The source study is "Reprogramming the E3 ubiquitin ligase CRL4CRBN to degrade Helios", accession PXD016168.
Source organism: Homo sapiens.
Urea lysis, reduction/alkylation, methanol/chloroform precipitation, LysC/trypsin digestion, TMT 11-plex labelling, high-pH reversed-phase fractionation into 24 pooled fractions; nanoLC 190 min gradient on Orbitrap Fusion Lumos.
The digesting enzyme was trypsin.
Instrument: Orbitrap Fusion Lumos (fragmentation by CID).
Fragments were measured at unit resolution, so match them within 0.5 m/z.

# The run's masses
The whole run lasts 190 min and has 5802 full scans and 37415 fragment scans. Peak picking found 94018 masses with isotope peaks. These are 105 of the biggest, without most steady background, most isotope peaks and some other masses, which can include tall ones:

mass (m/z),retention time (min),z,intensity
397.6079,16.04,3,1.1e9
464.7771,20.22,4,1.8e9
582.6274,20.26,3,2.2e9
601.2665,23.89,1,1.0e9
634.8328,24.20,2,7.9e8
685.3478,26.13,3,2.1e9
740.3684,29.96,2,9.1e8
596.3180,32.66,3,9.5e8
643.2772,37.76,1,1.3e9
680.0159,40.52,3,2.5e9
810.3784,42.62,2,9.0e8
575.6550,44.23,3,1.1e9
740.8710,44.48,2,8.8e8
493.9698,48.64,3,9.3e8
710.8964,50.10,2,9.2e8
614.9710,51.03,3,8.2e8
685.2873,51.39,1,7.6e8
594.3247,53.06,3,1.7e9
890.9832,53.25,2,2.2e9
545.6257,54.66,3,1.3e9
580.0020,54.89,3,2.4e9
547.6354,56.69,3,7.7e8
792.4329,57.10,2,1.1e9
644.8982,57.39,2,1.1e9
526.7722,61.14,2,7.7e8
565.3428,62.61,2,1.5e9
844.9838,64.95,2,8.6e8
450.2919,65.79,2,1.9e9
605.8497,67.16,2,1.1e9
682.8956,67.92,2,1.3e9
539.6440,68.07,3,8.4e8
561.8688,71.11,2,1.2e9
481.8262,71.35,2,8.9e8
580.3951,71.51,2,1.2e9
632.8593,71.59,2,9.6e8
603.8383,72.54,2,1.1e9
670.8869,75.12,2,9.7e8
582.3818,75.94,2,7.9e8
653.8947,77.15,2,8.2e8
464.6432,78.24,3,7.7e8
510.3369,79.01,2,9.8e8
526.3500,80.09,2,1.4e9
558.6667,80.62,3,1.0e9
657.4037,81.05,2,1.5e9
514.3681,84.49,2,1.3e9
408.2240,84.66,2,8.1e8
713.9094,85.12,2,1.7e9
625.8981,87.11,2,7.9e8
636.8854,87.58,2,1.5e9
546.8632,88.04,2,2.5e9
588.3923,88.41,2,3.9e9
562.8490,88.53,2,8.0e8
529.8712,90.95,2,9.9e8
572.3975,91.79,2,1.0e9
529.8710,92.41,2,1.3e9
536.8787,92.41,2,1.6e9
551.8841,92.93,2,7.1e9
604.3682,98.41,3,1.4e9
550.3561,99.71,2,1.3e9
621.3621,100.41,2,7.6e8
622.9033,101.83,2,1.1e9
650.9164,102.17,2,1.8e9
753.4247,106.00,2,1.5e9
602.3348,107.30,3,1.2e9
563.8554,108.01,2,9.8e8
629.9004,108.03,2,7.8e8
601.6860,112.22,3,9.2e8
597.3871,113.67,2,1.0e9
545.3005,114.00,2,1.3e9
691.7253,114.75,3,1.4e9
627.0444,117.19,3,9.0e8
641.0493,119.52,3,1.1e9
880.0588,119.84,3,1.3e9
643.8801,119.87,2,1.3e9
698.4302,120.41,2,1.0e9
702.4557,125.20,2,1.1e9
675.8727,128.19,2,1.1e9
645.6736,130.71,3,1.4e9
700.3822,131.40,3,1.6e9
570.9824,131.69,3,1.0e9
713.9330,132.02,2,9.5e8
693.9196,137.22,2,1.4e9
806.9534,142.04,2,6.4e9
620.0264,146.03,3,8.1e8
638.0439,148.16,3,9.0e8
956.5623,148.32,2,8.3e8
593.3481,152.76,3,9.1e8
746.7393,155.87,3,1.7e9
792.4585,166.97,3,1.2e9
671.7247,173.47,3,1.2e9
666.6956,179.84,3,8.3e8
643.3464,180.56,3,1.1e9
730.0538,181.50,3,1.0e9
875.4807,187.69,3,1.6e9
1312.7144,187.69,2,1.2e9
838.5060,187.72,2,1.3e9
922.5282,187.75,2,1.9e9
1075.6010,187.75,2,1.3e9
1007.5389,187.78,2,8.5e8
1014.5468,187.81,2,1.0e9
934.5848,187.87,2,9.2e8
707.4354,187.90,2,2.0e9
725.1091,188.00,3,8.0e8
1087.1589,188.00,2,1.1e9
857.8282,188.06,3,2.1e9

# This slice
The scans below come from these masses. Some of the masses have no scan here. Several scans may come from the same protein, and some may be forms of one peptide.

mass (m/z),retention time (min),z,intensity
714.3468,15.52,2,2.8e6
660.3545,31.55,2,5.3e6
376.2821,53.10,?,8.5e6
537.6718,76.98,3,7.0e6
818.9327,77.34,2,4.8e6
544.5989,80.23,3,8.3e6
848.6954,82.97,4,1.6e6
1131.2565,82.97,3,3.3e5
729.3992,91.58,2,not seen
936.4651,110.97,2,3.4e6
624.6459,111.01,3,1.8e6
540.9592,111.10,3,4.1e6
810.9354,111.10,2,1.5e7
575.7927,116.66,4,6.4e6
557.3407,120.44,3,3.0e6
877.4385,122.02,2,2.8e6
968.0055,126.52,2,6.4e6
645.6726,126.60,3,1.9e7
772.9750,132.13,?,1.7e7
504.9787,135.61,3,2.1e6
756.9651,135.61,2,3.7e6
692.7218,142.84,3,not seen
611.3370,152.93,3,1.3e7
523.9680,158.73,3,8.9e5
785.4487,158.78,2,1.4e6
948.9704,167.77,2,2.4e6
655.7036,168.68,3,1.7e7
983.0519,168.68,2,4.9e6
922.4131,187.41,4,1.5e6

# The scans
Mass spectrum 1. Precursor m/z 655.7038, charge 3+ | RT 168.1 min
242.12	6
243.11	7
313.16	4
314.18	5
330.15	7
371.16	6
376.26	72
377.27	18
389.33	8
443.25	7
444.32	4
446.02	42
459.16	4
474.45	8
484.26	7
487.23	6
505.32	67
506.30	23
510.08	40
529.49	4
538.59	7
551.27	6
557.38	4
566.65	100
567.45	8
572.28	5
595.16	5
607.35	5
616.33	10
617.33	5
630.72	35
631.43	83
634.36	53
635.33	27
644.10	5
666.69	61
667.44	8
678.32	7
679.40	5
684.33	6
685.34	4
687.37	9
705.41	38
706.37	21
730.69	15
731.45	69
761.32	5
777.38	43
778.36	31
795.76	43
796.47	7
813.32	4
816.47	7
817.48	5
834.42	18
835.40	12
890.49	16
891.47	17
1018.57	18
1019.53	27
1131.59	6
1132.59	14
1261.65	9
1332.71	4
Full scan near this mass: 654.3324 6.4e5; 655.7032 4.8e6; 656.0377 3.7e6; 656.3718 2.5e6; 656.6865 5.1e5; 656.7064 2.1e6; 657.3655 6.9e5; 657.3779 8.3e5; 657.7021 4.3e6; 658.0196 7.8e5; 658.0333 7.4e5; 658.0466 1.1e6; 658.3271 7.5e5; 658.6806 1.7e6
Matched peaks:
m/z 376.26: y1
m/z 377.27: y1 13C
m/z 446.02: b6 2+
m/z 474.45: y6 2+
m/z 487.23: y2-H2O
m/z 505.32: y2
m/z 506.30: y2 13C
m/z 510.08: b7 2+
m/z 557.38: b8-H2O 2+
m/z 566.65: b8 2+
m/z 607.35: b3
m/z 616.33: y3-H2O
m/z 630.72: b9 2+
m/z 634.36: y3
m/z 635.33: y3 13C
m/z 666.69: b10 2+
m/z 678.32: b4
m/z 687.37: y4-H2O
m/z 705.41: y4
m/z 706.37: y4 13C
m/z 730.69: b11 2+
m/z 761.32: y11 2+
m/z 777.38: b5
m/z 795.76: b12 2+
m/z 816.47: y5-H2O
m/z 834.42: y5
m/z 835.40: y5 13C
m/z 890.49: b6
m/z 1018.57: b7
m/z 1131.59: b8
Peptide: (+229.16)-DVYAVLQLEAEEK(+229.16) (very high, 99%)
Source protein: Probable ATP-dependent RNA helicase DDX27 (DDX27, Q96GQ7)

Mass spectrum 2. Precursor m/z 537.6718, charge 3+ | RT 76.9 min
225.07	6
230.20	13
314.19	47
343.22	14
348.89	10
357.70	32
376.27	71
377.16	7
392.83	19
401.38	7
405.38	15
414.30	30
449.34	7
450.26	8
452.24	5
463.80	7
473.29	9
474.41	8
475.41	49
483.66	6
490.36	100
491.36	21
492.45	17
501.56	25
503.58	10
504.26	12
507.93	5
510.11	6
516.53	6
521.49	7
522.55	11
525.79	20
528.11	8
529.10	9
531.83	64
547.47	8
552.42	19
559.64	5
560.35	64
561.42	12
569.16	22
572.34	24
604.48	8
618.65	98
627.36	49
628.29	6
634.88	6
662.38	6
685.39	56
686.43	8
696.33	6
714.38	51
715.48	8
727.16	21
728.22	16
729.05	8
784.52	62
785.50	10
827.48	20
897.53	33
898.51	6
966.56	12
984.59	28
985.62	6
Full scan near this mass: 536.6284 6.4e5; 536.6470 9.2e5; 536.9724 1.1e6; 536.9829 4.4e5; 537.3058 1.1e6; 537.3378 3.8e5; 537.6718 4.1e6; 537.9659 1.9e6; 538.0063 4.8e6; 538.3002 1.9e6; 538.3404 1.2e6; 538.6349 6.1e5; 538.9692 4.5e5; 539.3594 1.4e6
Matched peaks:
m/z 314.19: y3 2+
m/z 343.22: b1
m/z 357.70: y4 2+
m/z 376.27: y1
m/z 377.16: y1 13C
m/z 392.83: b5 2+
m/z 405.38: y5-H2O 2+
m/z 414.30: y5 2+
m/z 449.34: b6 2+
m/z 463.80: y6 2+
m/z 473.29: y2-NH3
m/z 490.36: y2
m/z 491.36: y2 13C
m/z 531.83: parent-H2O 3+
m/z 552.42: b8-H2O 2+
m/z 572.34: b3
m/z 618.65: b9 2+
m/z 627.36: y3
m/z 628.29: y3 13C
m/z 634.88: y9 2+
m/z 685.39: b4
m/z 686.43: b4 13C
m/z 696.33: y4-H2O
m/z 714.38: y4
m/z 715.48: y4 13C
m/z 784.52: b5
m/z 785.50: b5 13C
m/z 827.48: y5
m/z 897.53: b6
m/z 898.51: b6 13C
m/z 966.56: b7-H2O
m/z 984.59: b7
m/z 985.62: b7 13C
Peptide: (+229.16)-ITQLVLSHNK(+229.16) (very high, 99%)
Source protein: Ras suppressor protein 1 (RSU1, Q15404)

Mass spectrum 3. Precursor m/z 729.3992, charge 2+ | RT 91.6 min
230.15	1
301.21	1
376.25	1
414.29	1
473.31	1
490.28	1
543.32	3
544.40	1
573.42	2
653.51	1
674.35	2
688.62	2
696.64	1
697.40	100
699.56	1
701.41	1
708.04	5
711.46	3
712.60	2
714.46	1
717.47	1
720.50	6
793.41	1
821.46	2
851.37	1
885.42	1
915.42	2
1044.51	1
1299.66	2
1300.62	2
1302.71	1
Matched peaks:
m/z 376.25: y1
m/z 490.28: y2
m/z 543.32: b3
m/z 674.35: b4
m/z 720.50: parent-H2O 2+
m/z 821.46: b5
Peptide: (+229.16)-AIEMFM(+15.99)NK(+229.16) (high, 90%)
Source protein: Bystin (BYSL, Q13895)

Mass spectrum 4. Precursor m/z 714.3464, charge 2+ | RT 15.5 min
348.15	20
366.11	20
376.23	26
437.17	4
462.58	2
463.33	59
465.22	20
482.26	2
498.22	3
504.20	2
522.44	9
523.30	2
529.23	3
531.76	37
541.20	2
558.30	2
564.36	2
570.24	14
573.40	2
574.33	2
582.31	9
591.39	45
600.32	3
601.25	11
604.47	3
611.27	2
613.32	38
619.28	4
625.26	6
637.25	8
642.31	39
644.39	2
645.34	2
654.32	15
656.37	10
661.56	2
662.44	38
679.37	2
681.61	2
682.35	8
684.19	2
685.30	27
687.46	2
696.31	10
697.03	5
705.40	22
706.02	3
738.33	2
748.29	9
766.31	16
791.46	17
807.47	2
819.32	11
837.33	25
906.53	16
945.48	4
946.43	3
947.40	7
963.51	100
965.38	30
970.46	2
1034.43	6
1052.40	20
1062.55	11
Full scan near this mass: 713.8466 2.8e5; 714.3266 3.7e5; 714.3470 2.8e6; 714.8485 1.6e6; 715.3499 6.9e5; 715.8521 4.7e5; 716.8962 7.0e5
Matched peaks: -
Peptide: unknown

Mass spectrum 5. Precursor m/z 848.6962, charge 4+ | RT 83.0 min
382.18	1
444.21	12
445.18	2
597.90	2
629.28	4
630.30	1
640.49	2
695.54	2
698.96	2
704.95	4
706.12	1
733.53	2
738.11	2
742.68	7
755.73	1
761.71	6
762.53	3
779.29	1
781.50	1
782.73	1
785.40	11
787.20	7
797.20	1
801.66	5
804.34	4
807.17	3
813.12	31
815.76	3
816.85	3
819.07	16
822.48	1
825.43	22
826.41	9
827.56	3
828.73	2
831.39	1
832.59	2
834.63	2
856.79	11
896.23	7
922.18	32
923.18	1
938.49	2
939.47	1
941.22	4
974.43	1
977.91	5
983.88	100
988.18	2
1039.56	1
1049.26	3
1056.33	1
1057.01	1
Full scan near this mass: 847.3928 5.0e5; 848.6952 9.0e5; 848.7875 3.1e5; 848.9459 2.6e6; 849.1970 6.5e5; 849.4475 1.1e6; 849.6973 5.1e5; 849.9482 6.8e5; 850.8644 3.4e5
Matched peaks:
m/z 444.21: y5
m/z 445.18: y5 13C
m/z 629.28: y7
m/z 630.30: y7 13C
m/z 785.40: b23 3+
m/z 801.66: y17 2+
m/z 819.07: b24 3+
m/z 825.43: y9
m/z 826.41: y9 13C
m/z 856.79: b25 3+
m/z 896.23: b17 2+
m/z 922.18: b27 3+
m/z 938.49: y10
m/z 939.47: y10 13C
m/z 983.88: b29 3+
Peptide: (+229.16)-EGAAPGAARPTAPNAQTPSHLGATLPVGQPVGGD (high, 90%)
Source protein: SHC-transforming protein 1 (SHC1, P29353)

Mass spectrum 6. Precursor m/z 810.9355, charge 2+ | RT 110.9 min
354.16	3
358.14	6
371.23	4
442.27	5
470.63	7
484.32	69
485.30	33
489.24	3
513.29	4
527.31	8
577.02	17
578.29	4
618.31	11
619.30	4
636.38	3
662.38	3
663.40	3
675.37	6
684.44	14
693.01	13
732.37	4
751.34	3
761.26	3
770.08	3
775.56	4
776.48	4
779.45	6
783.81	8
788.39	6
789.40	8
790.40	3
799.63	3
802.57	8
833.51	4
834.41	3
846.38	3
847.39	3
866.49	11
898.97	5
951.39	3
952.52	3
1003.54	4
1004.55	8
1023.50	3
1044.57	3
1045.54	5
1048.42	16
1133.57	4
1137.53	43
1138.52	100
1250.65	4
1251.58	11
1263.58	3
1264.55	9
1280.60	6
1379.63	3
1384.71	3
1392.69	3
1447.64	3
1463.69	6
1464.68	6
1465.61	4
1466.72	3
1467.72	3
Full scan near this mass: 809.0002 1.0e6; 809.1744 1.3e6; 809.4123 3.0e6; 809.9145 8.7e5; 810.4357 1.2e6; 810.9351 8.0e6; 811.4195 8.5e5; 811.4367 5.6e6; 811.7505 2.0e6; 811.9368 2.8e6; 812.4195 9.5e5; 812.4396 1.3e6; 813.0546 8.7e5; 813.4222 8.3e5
Matched peaks:
m/z 354.16: y3-NH3
m/z 358.14: b1
m/z 371.23: y3
m/z 484.32: y4
m/z 489.24: b2
m/z 618.31: b3
m/z 619.30: b3 13C
m/z 675.37: b4
m/z 788.39: b5
m/z 833.51: y7
m/z 951.39: b6
m/z 1003.54: y9
m/z 1004.55: b7-H2O
m/z 1137.53: b8
m/z 1250.65: b9
m/z 1263.58: y11
Peptide: (+229.16)-QMEGIYADIPVR (very high, 99%)
Source protein: Nuclear prelamin A recognition factor (NARF, Q9UHQ1)

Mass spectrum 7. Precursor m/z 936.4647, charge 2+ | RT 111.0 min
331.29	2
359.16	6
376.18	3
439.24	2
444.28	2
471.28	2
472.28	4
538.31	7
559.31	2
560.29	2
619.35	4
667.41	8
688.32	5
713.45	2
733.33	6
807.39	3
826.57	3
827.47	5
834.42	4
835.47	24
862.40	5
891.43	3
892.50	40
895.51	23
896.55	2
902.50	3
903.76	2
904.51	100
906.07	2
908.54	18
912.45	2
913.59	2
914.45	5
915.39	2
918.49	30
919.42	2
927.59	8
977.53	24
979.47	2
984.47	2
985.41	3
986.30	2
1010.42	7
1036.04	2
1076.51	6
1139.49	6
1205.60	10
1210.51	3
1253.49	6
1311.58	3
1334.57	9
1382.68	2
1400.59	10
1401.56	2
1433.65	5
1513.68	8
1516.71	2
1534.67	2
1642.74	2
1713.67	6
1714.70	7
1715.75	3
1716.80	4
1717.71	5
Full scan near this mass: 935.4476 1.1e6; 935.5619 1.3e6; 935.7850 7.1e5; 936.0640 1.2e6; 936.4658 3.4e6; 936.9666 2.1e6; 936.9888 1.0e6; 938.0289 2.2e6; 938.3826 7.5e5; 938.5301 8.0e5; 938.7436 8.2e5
Matched peaks:
m/z 359.16: b1
m/z 439.24: y3
m/z 444.28: a2
m/z 472.28: b2
m/z 538.31: y4
m/z 619.35: b3
m/z 667.41: y5
m/z 733.33: b4
m/z 834.42: a5
m/z 862.40: b5
m/z 895.51: y7
m/z 896.55: y7 13C
m/z 927.59: parent-H2O 2+
m/z 977.53: b6
m/z 1010.42: y8
m/z 1076.51: b7
m/z 1139.49: y9
m/z 1205.60: b8
m/z 1253.49: y10
m/z 1334.57: b9
m/z 1382.68: y11-H2O
m/z 1400.59: y11
m/z 1401.56: y11 13C
m/z 1433.65: b10
m/z 1513.68: y12
m/z 1516.71: b11-H2O
m/z 1534.67: b11
Peptide: (+229.16)-ELFNEDVEEVTYR (very high, 99%)
Source protein: Nuclear prelamin A recognition factor (NARF, Q9UHQ1)

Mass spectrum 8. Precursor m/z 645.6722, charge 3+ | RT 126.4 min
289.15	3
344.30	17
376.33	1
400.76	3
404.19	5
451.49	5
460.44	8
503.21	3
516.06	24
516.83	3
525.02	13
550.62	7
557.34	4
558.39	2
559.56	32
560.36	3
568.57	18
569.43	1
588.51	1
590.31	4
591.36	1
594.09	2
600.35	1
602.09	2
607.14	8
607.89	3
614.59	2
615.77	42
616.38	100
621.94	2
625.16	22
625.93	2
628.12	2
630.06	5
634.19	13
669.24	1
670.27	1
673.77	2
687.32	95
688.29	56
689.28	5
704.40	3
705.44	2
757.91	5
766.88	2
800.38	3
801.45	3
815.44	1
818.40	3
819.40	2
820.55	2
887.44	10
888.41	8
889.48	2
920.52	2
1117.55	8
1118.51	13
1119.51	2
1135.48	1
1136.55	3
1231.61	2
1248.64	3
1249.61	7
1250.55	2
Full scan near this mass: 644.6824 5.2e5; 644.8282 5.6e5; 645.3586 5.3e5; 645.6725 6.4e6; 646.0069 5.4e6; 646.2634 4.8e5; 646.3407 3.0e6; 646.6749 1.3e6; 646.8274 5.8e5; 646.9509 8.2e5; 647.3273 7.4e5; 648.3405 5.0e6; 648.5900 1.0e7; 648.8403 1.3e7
Matched peaks:
m/z 289.15: y2
m/z 344.30: y6 2+
m/z 400.76: y7 2+
m/z 404.19: y3
m/z 503.21: y4
m/z 516.06: b7-H2O 2+
m/z 525.02: b7 2+
m/z 557.34: b3
m/z 558.39: b3 13C
m/z 559.56: y10 2+
m/z 568.57: b8 2+
m/z 590.31: y5
m/z 591.36: y5 13C
m/z 616.38: y11 2+
m/z 625.16: b9 2+
m/z 687.32: y6
m/z 688.29: y6 13C
m/z 704.40: b4
m/z 800.38: y7
m/z 818.40: b5
m/z 819.40: b5 13C
m/z 887.44: y8
m/z 1117.55: y10
m/z 1118.51: b8-NH3
m/z 1119.51: b8-NH3 13C
m/z 1248.64: b9
Peptide: (+229.16)-DLVFNTESLPSVDNR (very high, 99%)
Source protein: Ubiquitin carboxyl-terminal hydrolase 34 (USP34, Q70CQ2)

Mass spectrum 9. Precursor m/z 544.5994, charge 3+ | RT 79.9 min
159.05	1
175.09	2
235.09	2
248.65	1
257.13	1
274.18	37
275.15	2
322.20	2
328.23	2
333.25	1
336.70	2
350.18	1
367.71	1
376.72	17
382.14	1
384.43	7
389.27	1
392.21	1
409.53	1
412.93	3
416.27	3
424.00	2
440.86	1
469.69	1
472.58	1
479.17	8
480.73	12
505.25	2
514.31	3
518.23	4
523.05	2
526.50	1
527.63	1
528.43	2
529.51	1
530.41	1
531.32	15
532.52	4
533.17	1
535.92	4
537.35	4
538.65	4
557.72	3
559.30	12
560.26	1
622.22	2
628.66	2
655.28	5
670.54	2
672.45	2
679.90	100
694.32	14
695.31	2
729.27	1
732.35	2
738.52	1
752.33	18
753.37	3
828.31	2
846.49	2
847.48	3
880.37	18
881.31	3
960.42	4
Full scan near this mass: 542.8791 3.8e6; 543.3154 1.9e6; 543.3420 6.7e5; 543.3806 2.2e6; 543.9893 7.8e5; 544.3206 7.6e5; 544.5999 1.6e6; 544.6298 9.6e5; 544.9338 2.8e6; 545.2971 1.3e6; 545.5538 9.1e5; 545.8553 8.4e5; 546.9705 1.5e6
Matched peaks:
m/z 274.18: y2
m/z 328.23: y5 2+
m/z 376.72: y6 2+
m/z 416.27: b1
m/z 480.73: b5-H2O 2+ or b5-NH3 2+
m/z 518.23: y4
m/z 531.32: b2
m/z 538.65: parent-H2O 3+
m/z 557.72: b6 2+
m/z 622.22: b7 2+
m/z 655.28: y5
m/z 679.90: b8 2+
m/z 694.32: b3
m/z 695.31: b3 13C
m/z 752.33: y6
m/z 753.37: y6 13C
m/z 880.37: b4
m/z 881.31: b4 13C
Peptide: (+229.16)-WDYWPHEDVR (very high, 99%)
Source protein: Ubiquitin carboxyl-terminal hydrolase 34 (USP34, Q70CQ2)

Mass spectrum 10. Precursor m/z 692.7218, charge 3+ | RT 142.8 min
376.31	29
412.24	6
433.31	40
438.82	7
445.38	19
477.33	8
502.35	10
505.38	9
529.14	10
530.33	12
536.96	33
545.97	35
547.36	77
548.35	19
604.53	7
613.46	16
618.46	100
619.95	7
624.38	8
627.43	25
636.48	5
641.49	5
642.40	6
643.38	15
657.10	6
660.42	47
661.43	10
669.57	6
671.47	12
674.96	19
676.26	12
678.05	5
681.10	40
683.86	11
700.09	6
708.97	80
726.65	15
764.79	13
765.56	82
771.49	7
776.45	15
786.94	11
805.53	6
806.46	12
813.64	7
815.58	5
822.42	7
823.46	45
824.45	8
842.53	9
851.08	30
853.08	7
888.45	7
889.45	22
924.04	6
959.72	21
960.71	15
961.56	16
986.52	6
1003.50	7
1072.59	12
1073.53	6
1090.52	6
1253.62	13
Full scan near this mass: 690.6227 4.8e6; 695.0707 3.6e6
Matched peaks:
m/z 376.31: y1
m/z 412.24: y5 2+
m/z 433.31: y2
m/z 445.38: b6 2+
m/z 502.35: b7 2+
m/z 530.33: y3-NH3
m/z 536.96: b8-H2O 2+ or y7 2+
m/z 545.97: b8 2+
m/z 547.36: y3
m/z 548.35: y3 13C
m/z 613.46: b4
m/z 618.46: b9-H2O 2+
m/z 627.43: b9 2+
m/z 643.38: y4-NH3
m/z 660.42: y4
m/z 661.43: y4 13C
m/z 708.97: b10 2+
m/z 765.56: b11 2+
m/z 776.45: b5
m/z 805.53: y5-H2O
m/z 806.46: y5-NH3
m/z 822.42: b12 2+
m/z 823.46: y5
m/z 824.45: y5 13C
m/z 851.08: b13 2+
m/z 853.08: y12 2+
m/z 888.45: y13 2+
m/z 889.45: b6
m/z 986.52: y6
m/z 1003.50: b7
m/z 1072.59: b8-H2O
m/z 1090.52: b8
m/z 1253.62: b9
Peptide: (+229.16)-AAIQYINSYYINGK(+229.16) (very high, 99%)
Source protein: Ubiquitin carboxyl-terminal hydrolase 34 (USP34, Q70CQ2)

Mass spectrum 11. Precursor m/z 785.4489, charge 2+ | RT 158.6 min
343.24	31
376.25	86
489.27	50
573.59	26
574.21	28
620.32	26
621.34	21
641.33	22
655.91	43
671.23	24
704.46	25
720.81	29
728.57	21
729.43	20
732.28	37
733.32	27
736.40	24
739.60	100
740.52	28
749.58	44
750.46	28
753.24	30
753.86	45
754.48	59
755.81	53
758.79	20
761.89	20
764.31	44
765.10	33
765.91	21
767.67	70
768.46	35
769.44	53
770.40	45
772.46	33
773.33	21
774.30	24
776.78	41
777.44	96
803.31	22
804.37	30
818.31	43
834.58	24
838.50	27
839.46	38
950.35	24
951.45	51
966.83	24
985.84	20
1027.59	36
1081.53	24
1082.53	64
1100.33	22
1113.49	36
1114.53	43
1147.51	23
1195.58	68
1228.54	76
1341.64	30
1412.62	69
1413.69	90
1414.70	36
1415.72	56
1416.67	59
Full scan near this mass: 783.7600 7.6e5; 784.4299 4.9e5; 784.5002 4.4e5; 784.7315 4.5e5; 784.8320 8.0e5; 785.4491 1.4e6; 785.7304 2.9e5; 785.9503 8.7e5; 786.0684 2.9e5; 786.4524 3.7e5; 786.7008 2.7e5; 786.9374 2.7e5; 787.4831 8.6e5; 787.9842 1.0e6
Matched peaks:
m/z 343.24: b1
m/z 376.25: y1
m/z 489.27: y2
m/z 620.32: y3
m/z 732.28: b5
m/z 767.67: y4
m/z 776.78: parent-H2O 2+
m/z 803.31: b6
m/z 838.50: y5
m/z 950.35: b7
m/z 1081.53: b8
m/z 1113.49: y8
Peptide: (+229.16)-LNSGMAFMIK(+229.16) (high, 90%)
Source protein: Rho GTPase-activating protein 19 (ARHGAP19, Q14CB8)

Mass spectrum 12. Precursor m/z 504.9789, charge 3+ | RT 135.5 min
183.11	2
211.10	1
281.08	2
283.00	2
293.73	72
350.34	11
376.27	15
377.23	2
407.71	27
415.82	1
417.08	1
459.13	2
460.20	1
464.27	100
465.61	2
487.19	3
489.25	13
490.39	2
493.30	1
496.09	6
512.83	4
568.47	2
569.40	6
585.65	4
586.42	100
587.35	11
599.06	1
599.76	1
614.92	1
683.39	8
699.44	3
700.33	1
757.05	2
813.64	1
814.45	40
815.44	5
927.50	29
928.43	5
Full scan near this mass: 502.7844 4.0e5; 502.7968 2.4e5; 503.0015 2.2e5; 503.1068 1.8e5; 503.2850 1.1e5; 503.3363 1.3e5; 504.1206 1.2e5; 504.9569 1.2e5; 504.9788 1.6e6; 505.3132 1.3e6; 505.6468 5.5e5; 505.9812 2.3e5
Matched peaks:
m/z 293.73: y3 2+
m/z 350.34: y4 2+
m/z 376.27: y1
m/z 377.23: y1 13C
m/z 407.71: b6 2+
m/z 464.27: b7 2+
m/z 487.19: a3
m/z 489.25: y2
m/z 490.39: y2 13C
m/z 512.83: b8 2+
m/z 586.42: y3
m/z 587.35: y3 13C
m/z 683.39: b5
m/z 699.44: y4
m/z 700.33: y4 13C
m/z 814.45: b6
m/z 815.44: b6 13C
m/z 927.50: b7
m/z 928.43: b7 13C
Peptide: (+229.16)-GEVPAMLPLK(+229.16) (high, 90%)
Source protein: Transmembrane protein 223 (TMEM223, A0PJW6)

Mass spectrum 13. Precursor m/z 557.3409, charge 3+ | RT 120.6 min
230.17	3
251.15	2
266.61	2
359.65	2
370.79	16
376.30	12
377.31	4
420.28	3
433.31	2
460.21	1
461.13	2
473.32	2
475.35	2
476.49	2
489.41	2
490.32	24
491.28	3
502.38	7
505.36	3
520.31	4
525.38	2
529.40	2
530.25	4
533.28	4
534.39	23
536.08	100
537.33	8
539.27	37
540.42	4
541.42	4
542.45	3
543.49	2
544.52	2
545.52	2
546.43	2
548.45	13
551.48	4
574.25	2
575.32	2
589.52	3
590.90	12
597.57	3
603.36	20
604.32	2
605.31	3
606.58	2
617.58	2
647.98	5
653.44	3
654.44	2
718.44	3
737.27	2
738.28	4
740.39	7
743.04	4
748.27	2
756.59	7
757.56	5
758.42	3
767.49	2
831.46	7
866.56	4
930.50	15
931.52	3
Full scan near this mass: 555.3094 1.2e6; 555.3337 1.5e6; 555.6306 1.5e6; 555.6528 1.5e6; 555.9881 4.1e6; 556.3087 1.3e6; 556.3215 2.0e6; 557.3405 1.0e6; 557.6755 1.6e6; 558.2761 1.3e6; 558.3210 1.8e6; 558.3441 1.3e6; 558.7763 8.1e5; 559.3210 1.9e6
Matched peaks:
m/z 370.79: y4 2+
m/z 376.30: y1
m/z 377.31: y1 13C
m/z 420.28: y5 2+
m/z 490.32: y2
m/z 491.28: y2 13C
m/z 533.28: y7 2+
m/z 534.39: b7 2+
m/z 590.90: b8 2+
m/z 603.36: y3
m/z 604.32: y3 13C
m/z 605.31: b3
m/z 647.98: b9 2+
m/z 718.44: b4
m/z 740.39: y4
m/z 831.46: b5
m/z 930.50: b6
m/z 931.52: b6 13C
Peptide: (+229.16)-VM(+15.99)ELLVHLNK(+229.16) (very high, 99%)
Source protein: Proteasome adapter and scaffold protein ECM29 (ECPAS, Q5VYK3)

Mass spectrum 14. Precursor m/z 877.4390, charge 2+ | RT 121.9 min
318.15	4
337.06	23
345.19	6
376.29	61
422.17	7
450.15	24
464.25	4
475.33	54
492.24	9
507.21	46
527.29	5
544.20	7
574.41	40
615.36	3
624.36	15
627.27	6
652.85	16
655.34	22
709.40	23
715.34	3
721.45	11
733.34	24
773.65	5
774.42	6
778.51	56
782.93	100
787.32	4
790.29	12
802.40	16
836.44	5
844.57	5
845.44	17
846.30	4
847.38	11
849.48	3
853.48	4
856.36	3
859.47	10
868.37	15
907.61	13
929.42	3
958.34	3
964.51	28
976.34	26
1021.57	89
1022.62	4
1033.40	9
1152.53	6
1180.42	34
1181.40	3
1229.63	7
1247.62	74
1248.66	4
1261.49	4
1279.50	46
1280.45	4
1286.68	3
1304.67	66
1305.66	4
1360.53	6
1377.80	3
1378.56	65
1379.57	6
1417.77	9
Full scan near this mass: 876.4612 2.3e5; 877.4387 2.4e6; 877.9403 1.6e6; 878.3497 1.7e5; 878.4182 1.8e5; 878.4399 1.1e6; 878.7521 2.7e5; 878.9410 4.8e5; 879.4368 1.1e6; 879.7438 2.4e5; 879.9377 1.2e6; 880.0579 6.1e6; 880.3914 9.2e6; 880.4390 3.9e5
Matched peaks:
m/z 337.06: b2
m/z 376.29: y1
m/z 422.17: a3
m/z 450.15: b3
m/z 475.33: y2
m/z 507.21: b4
m/z 574.41: y3
m/z 615.36: y10-H2O 2+
m/z 624.36: y10 2+
m/z 652.85: y11 2+
m/z 709.40: y12 2+
m/z 715.34: b6-H2O
m/z 721.45: y4
m/z 733.34: b6
m/z 778.51: y5
m/z 782.93: y13 2+
m/z 790.29: b7
m/z 847.38: b8
m/z 868.37: parent-H2O 2+
m/z 907.61: y6
m/z 958.34: b9-H2O
m/z 964.51: y7
m/z 976.34: b9
m/z 1021.57: y8
m/z 1022.62: y8 13C
m/z 1033.40: b10
m/z 1152.53: a11
m/z 1180.42: b11
m/z 1181.40: b11 13C
m/z 1229.63: y10-H2O
m/z 1247.62: y10
m/z 1248.66: y10 13C
m/z 1261.49: b12-H2O
m/z 1279.50: b12
m/z 1280.45: b12 13C
m/z 1286.68: y11-H2O
m/z 1304.67: y11
m/z 1305.66: y11 13C
m/z 1360.53: b13-H2O
m/z 1378.56: b13
m/z 1379.57: b13 13C
m/z 1417.77: y12
Peptide: (+42.01)-M(+15.99)M(+15.99)LGPEGGEGFVVK(+229.16) (very high, 99%)
Source protein: Heterogeneous nuclear ribonucleoprotein F (HNRNPF, P52597)

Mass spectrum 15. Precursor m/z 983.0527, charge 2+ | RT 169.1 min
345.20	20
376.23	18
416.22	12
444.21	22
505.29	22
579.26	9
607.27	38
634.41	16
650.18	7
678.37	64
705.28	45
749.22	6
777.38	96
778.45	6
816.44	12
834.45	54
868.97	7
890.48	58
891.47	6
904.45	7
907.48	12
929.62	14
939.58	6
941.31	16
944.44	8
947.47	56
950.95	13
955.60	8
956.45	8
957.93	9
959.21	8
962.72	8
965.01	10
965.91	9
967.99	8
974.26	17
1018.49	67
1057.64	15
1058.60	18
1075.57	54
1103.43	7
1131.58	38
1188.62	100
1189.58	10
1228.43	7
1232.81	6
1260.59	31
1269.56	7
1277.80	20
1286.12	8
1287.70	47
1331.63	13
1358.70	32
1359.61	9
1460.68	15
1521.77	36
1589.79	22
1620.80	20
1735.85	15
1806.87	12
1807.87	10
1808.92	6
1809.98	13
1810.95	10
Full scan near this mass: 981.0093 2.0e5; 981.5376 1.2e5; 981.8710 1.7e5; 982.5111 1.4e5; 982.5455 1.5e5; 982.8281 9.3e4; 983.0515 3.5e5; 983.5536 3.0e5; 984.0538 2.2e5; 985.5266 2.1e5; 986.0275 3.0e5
Same neutral mass as scan 1, at another charge. Shared peaks include scan 1's b6, b7, b8, y1, y2, y3, y4 and y5.
Matched peaks:
m/z 345.20: b1
m/z 376.23: y1
m/z 416.22: a2
m/z 444.21: b2
m/z 505.29: y2
m/z 579.26: a3
m/z 607.27: b3
m/z 634.41: y3
m/z 650.18: a4
m/z 678.37: b4
m/z 705.28: y4
m/z 777.38: b5
m/z 778.45: b5 13C
m/z 816.44: y5-H2O
m/z 834.45: y5
m/z 890.48: b6
m/z 891.47: b6 13C
m/z 947.47: y6
m/z 974.26: parent-H2O 2+
m/z 1018.49: b7
m/z 1058.60: y7-NH3
m/z 1075.57: y7
m/z 1131.58: b8
m/z 1188.62: y8
m/z 1189.58: y8 13C
m/z 1232.81: a9
m/z 1260.59: b9
m/z 1269.56: y9-H2O
m/z 1287.70: y9
m/z 1331.63: b10
m/z 1358.70: y10
m/z 1359.61: y10 13C
m/z 1460.68: b11
m/z 1521.77: y11
m/z 1589.79: b12
m/z 1620.80: y12
Peptide: (+229.16)-DVYAVLQLEAEEK(+229.16) (very high, 99%)
Source protein: Probable ATP-dependent RNA helicase DDX27 (DDX27, Q96GQ7)

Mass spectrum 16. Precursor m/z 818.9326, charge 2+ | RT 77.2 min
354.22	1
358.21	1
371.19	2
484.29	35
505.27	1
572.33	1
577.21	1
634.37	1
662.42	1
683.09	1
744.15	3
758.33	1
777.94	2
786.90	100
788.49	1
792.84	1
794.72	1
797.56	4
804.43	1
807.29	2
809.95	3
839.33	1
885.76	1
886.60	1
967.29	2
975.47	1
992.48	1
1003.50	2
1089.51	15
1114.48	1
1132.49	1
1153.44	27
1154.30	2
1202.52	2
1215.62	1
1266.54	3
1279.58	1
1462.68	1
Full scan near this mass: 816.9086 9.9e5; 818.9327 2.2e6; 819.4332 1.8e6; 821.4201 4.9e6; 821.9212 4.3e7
Compared with scan 6, the neutral mass is about 15.99 Da heavier. Shared peaks include scan 6's y3, y4 and y9. Moved by the same mass: that scan's b8 to 1153.44, b9 to 1266.54.
Matched peaks:
m/z 371.19: y3
m/z 484.29: y4
m/z 809.95: parent-H2O 2+
m/z 1003.50: y9
m/z 1153.44: b8
m/z 1154.30: b8 13C
m/z 1266.54: b9
m/z 1462.68: b11
Peptide: (+229.16)-QM(+15.99)EGIYADIPVR (very high, 99%)
Source protein: Nuclear prelamin A recognition factor (NARF, Q9UHQ1)

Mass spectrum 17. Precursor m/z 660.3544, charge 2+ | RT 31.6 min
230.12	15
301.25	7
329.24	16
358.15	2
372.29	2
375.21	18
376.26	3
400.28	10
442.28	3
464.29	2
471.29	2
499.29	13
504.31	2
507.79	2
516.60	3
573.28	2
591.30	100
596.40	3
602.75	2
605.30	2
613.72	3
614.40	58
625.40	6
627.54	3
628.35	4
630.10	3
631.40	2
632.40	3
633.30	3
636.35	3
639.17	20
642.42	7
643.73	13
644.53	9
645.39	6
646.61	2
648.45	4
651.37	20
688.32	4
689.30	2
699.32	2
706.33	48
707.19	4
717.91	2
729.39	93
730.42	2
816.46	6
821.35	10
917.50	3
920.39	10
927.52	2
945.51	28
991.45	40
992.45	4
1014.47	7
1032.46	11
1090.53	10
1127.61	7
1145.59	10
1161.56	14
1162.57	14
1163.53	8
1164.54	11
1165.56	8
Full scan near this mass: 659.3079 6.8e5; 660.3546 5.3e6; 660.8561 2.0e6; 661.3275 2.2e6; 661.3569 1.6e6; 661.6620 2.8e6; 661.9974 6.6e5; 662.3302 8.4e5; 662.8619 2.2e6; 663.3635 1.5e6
Matched peaks:
m/z 301.25: a1
m/z 329.24: b1
m/z 358.15: y3-NH3
m/z 372.29: a2
m/z 375.21: y3
m/z 376.26: y3 13C
m/z 400.28: b2
m/z 471.29: a3
m/z 499.29: b3
m/z 504.31: y4
m/z 573.28: y5-H2O
m/z 591.30: y5
m/z 596.40: b4-H2O
m/z 614.40: b4
m/z 651.37: parent-H2O 2+
m/z 688.32: y6-H2O
m/z 706.33: y6
m/z 707.19: y6 13C
m/z 729.39: b5
m/z 730.42: b5 13C
m/z 816.46: b6
m/z 821.35: y7
m/z 917.50: a7
m/z 920.39: y8
m/z 927.52: b7-H2O
m/z 945.51: b7
m/z 991.45: y9
m/z 992.45: y9 13C
m/z 1014.47: b8-H2O
m/z 1032.46: b8
m/z 1127.61: b9-H2O
m/z 1145.59: b9
Peptide: (+229.16)-VAVDDSESLR (very high, 99%)
Source protein: Ubiquitin carboxyl-terminal hydrolase 34 (USP34, Q70CQ2)

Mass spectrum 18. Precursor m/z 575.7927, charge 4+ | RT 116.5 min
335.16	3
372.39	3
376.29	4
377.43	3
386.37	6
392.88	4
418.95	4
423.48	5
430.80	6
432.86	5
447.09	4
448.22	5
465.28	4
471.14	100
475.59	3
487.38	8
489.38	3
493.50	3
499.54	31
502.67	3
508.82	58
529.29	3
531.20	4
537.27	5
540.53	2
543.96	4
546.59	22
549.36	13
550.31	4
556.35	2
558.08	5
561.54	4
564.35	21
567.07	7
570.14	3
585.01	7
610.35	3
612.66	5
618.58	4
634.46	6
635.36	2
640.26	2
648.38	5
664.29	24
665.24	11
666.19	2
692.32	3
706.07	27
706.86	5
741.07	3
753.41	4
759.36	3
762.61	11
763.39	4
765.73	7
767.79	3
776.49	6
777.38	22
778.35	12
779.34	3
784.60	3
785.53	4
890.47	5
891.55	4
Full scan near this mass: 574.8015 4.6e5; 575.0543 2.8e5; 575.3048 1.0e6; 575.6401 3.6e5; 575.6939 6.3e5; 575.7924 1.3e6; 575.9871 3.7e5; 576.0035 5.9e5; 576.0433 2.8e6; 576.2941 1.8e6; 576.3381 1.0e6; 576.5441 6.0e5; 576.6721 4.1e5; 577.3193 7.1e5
Matched peaks:
m/z 335.16: y2
m/z 448.22: y3
m/z 471.14: b10 3+
m/z 508.82: b11 3+
m/z 529.29: b3-H2O
m/z 546.59: b12 3+
m/z 549.36: y4
m/z 550.31: y4 13C
m/z 664.29: y5
m/z 665.24: y5 13C
m/z 706.07: b10 2+
m/z 759.36: y6-H2O
m/z 762.61: b11 2+
m/z 777.38: y6
m/z 778.35: y6 13C
m/z 890.47: y7
Peptide: (+229.16)-GLFSHMQQHDILDTLC(+57.02)R (very high, 99%)
Source protein: Ubiquitin carboxyl-terminal hydrolase 34 (USP34, Q70CQ2)

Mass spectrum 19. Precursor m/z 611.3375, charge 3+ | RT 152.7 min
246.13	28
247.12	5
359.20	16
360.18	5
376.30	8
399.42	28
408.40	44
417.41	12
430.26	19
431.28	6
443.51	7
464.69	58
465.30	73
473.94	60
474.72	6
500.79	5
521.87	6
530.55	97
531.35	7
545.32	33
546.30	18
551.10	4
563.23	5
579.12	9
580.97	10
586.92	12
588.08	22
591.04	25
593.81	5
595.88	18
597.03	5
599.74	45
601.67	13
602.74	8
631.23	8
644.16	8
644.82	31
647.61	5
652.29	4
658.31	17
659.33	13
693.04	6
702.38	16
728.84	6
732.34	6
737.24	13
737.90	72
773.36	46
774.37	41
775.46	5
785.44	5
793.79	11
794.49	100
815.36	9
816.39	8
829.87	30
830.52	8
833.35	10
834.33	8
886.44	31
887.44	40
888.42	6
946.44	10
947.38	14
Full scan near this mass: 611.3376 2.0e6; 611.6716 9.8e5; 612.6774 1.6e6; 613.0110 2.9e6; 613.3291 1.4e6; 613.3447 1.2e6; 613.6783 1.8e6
Matched peaks:
m/z 246.13: y2
m/z 359.20: y3
m/z 360.18: y3 13C
m/z 430.26: y4
m/z 431.28: y4 13C
m/z 464.69: b7-H2O 2+
m/z 473.94: b7 2+
m/z 500.79: y9 2+
m/z 530.55: b8 2+
m/z 545.32: y5
m/z 588.08: b9 2+
m/z 601.67: y11 2+
m/z 631.23: b4
m/z 644.82: b10 2+
m/z 658.31: y6
m/z 732.34: b5
m/z 737.24: b12 2+
m/z 773.36: y7
m/z 793.79: b13 2+
m/z 815.36: b6-H2O
m/z 829.87: b14 2+
m/z 833.35: b6
m/z 886.44: y8
m/z 946.44: b7
Peptide: (+229.16)-DASQTTLLDLDALAR (very high, 99%)
Source protein: Ubiquitin carboxyl-terminal hydrolase 34 (USP34, Q70CQ2)

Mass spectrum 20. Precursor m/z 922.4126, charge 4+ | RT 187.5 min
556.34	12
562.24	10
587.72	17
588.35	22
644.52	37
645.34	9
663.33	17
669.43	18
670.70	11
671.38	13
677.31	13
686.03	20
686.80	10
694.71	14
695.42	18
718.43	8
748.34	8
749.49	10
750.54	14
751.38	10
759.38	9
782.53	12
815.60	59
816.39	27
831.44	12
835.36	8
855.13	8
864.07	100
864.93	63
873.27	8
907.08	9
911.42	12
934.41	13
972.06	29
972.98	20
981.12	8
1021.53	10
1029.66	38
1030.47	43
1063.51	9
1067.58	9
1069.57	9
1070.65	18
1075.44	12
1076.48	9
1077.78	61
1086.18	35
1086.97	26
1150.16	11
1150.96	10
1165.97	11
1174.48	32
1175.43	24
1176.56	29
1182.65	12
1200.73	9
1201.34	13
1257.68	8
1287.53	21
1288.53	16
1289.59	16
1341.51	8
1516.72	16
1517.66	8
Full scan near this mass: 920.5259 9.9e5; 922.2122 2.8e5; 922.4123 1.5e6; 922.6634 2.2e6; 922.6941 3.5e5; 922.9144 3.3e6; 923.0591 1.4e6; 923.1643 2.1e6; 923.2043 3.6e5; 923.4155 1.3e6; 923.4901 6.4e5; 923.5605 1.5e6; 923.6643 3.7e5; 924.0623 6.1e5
Matched peaks:
m/z 562.24: y4
m/z 644.52: b10 2+
m/z 670.70: y12 2+
m/z 677.31: y5
m/z 718.43: b5
m/z 748.34: y6
m/z 815.60: y14 2+ or b13 2+
m/z 831.44: b6
m/z 835.36: y7
m/z 864.07: y15 2+
m/z 972.06: y17 2+ or b16-H2O 2+
m/z 981.12: b16 2+
m/z 1029.66: b17 2+ or y18 2+
m/z 1069.57: y9
m/z 1075.44: b8
m/z 1076.48: b8 13C
m/z 1086.18: y19 2+
m/z 1150.16: y20 2+
m/z 1174.48: b9
m/z 1175.43: b9 13C
m/z 1200.73: y21 2+
m/z 1287.53: b10
m/z 1288.53: b10 13C
m/z 1516.72: b12
m/z 1517.66: b12 13C
Peptide: (+229.16)-NDGDSIEDVLTQIDSEPEC(+57.02)PSSFSSADNLC(+57.02)R (very high, 99%)
Source protein: YEATS domain-containing protein 2 (YEATS2, Q9ULM3)

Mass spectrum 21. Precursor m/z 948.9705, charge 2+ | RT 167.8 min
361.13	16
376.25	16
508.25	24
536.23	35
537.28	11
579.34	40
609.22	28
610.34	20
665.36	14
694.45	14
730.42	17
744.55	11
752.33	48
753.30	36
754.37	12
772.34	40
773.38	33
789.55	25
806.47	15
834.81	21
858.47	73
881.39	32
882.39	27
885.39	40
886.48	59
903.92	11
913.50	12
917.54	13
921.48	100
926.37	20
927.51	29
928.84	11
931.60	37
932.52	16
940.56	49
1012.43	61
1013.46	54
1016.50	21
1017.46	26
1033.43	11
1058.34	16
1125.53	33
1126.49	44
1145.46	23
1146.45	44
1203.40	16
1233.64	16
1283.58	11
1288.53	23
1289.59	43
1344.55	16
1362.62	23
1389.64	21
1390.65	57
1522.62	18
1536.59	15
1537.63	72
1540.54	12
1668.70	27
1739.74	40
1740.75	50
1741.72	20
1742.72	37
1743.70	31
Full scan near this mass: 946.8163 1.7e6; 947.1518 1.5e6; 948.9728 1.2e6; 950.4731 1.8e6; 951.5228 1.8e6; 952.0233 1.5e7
Matched peaks:
m/z 361.13: b1
m/z 376.25: y1
m/z 508.25: b2
m/z 536.23: y2
m/z 537.28: y2 13C
m/z 609.22: b3
m/z 665.36: y3
m/z 752.33: y4
m/z 772.34: b4
m/z 881.39: y5
m/z 885.39: b5
m/z 1012.43: y6
m/z 1016.50: b6
m/z 1125.53: y7
m/z 1145.46: b7
m/z 1288.53: y8
m/z 1389.64: y9
m/z 1536.59: y10
Peptide: (+229.16)-MFTYLMESEC(+57.02)K(+229.16) (very high, 99%)
Source protein: Ubiquitin carboxyl-terminal hydrolase 34 (USP34, Q70CQ2)

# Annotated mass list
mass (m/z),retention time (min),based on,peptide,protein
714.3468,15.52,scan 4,unknown,-
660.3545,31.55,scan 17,(+229.16)-VAVDDSESLR,USP34
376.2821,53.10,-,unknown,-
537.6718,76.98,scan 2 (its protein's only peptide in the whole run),(+229.16)-ITQLVLSHNK(+229.16),RSU1 (rests on one peptide)
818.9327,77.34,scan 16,(+229.16)-QM(+15.99)EGIYADIPVR,NARF
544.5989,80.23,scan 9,(+229.16)-WDYWPHEDVR,USP34
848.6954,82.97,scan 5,(+229.16)-EGAAPGAARPTAPNAQTPSHLGATLPVGQPVGGD,SHC1
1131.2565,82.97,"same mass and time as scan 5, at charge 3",(+229.16)-EGAAPGAARPTAPNAQTPSHLGATLPVGQPVGGD,SHC1
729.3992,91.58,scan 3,(+229.16)-AIEMFM(+15.99)NK(+229.16),BYSL
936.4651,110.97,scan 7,(+229.16)-ELFNEDVEEVTYR,NARF
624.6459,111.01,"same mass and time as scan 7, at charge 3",(+229.16)-ELFNEDVEEVTYR,NARF
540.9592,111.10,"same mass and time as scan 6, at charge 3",(+229.16)-QMEGIYADIPVR,NARF
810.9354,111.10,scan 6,(+229.16)-QMEGIYADIPVR,NARF
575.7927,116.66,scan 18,(+229.16)-GLFSHMQQHDILDTLC(+57.02)R,USP34
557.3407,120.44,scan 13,(+229.16)-VM(+15.99)ELLVHLNK(+229.16),ECPAS
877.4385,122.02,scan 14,(+42.01)-M(+15.99)M(+15.99)LGPEGGEGFVVK(+229.16),HNRNPF
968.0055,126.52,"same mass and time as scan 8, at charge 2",(+229.16)-DLVFNTESLPSVDNR,USP34
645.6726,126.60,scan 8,(+229.16)-DLVFNTESLPSVDNR,USP34
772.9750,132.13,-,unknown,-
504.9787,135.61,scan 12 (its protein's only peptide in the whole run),(+229.16)-GEVPAMLPLK(+229.16),TMEM223 (rests on one peptide)
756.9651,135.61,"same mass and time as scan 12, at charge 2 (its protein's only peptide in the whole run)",(+229.16)-GEVPAMLPLK(+229.16),TMEM223 (rests on one peptide)
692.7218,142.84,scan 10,(+229.16)-AAIQYINSYYINGK(+229.16),USP34
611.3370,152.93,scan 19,(+229.16)-DASQTTLLDLDALAR,USP34
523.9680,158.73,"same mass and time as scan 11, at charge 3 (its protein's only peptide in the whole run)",(+229.16)-LNSGMAFMIK(+229.16),ARHGAP19 (rests on one peptide)
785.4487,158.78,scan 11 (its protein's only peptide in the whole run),(+229.16)-LNSGMAFMIK(+229.16),ARHGAP19 (rests on one peptide)
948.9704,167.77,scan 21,(+229.16)-MFTYLMESEC(+57.02)K(+229.16),USP34
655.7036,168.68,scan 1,(+229.16)-DVYAVLQLEAEEK(+229.16),DDX27
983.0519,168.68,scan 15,(+229.16)-DVYAVLQLEAEEK(+229.16),DDX27
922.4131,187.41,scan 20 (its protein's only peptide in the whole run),(+229.16)-NDGDSIEDVLTQIDSEPEC(+57.02)PSSFSSADNLC(+57.02)R,YEATS2 (rests on one peptide)

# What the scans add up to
- Scans 6, 7 and 16: 2 peptides of Nuclear prelamin A recognition factor (NARF, Q9UHQ1). These scans cover residues 309-321 and 399-410 of its 456 residues.
- Scans 8, 9, 10, 17, 18, 19 and 21: 7 peptides of Ubiquitin carboxyl-terminal hydrolase 34 (USP34, Q70CQ2). These scans cover residues 674-688, 1116-1129, 1370-1379, 1749-1763, 1879-1888, 1943-1953 and 3509-3525 of its 3546 residues.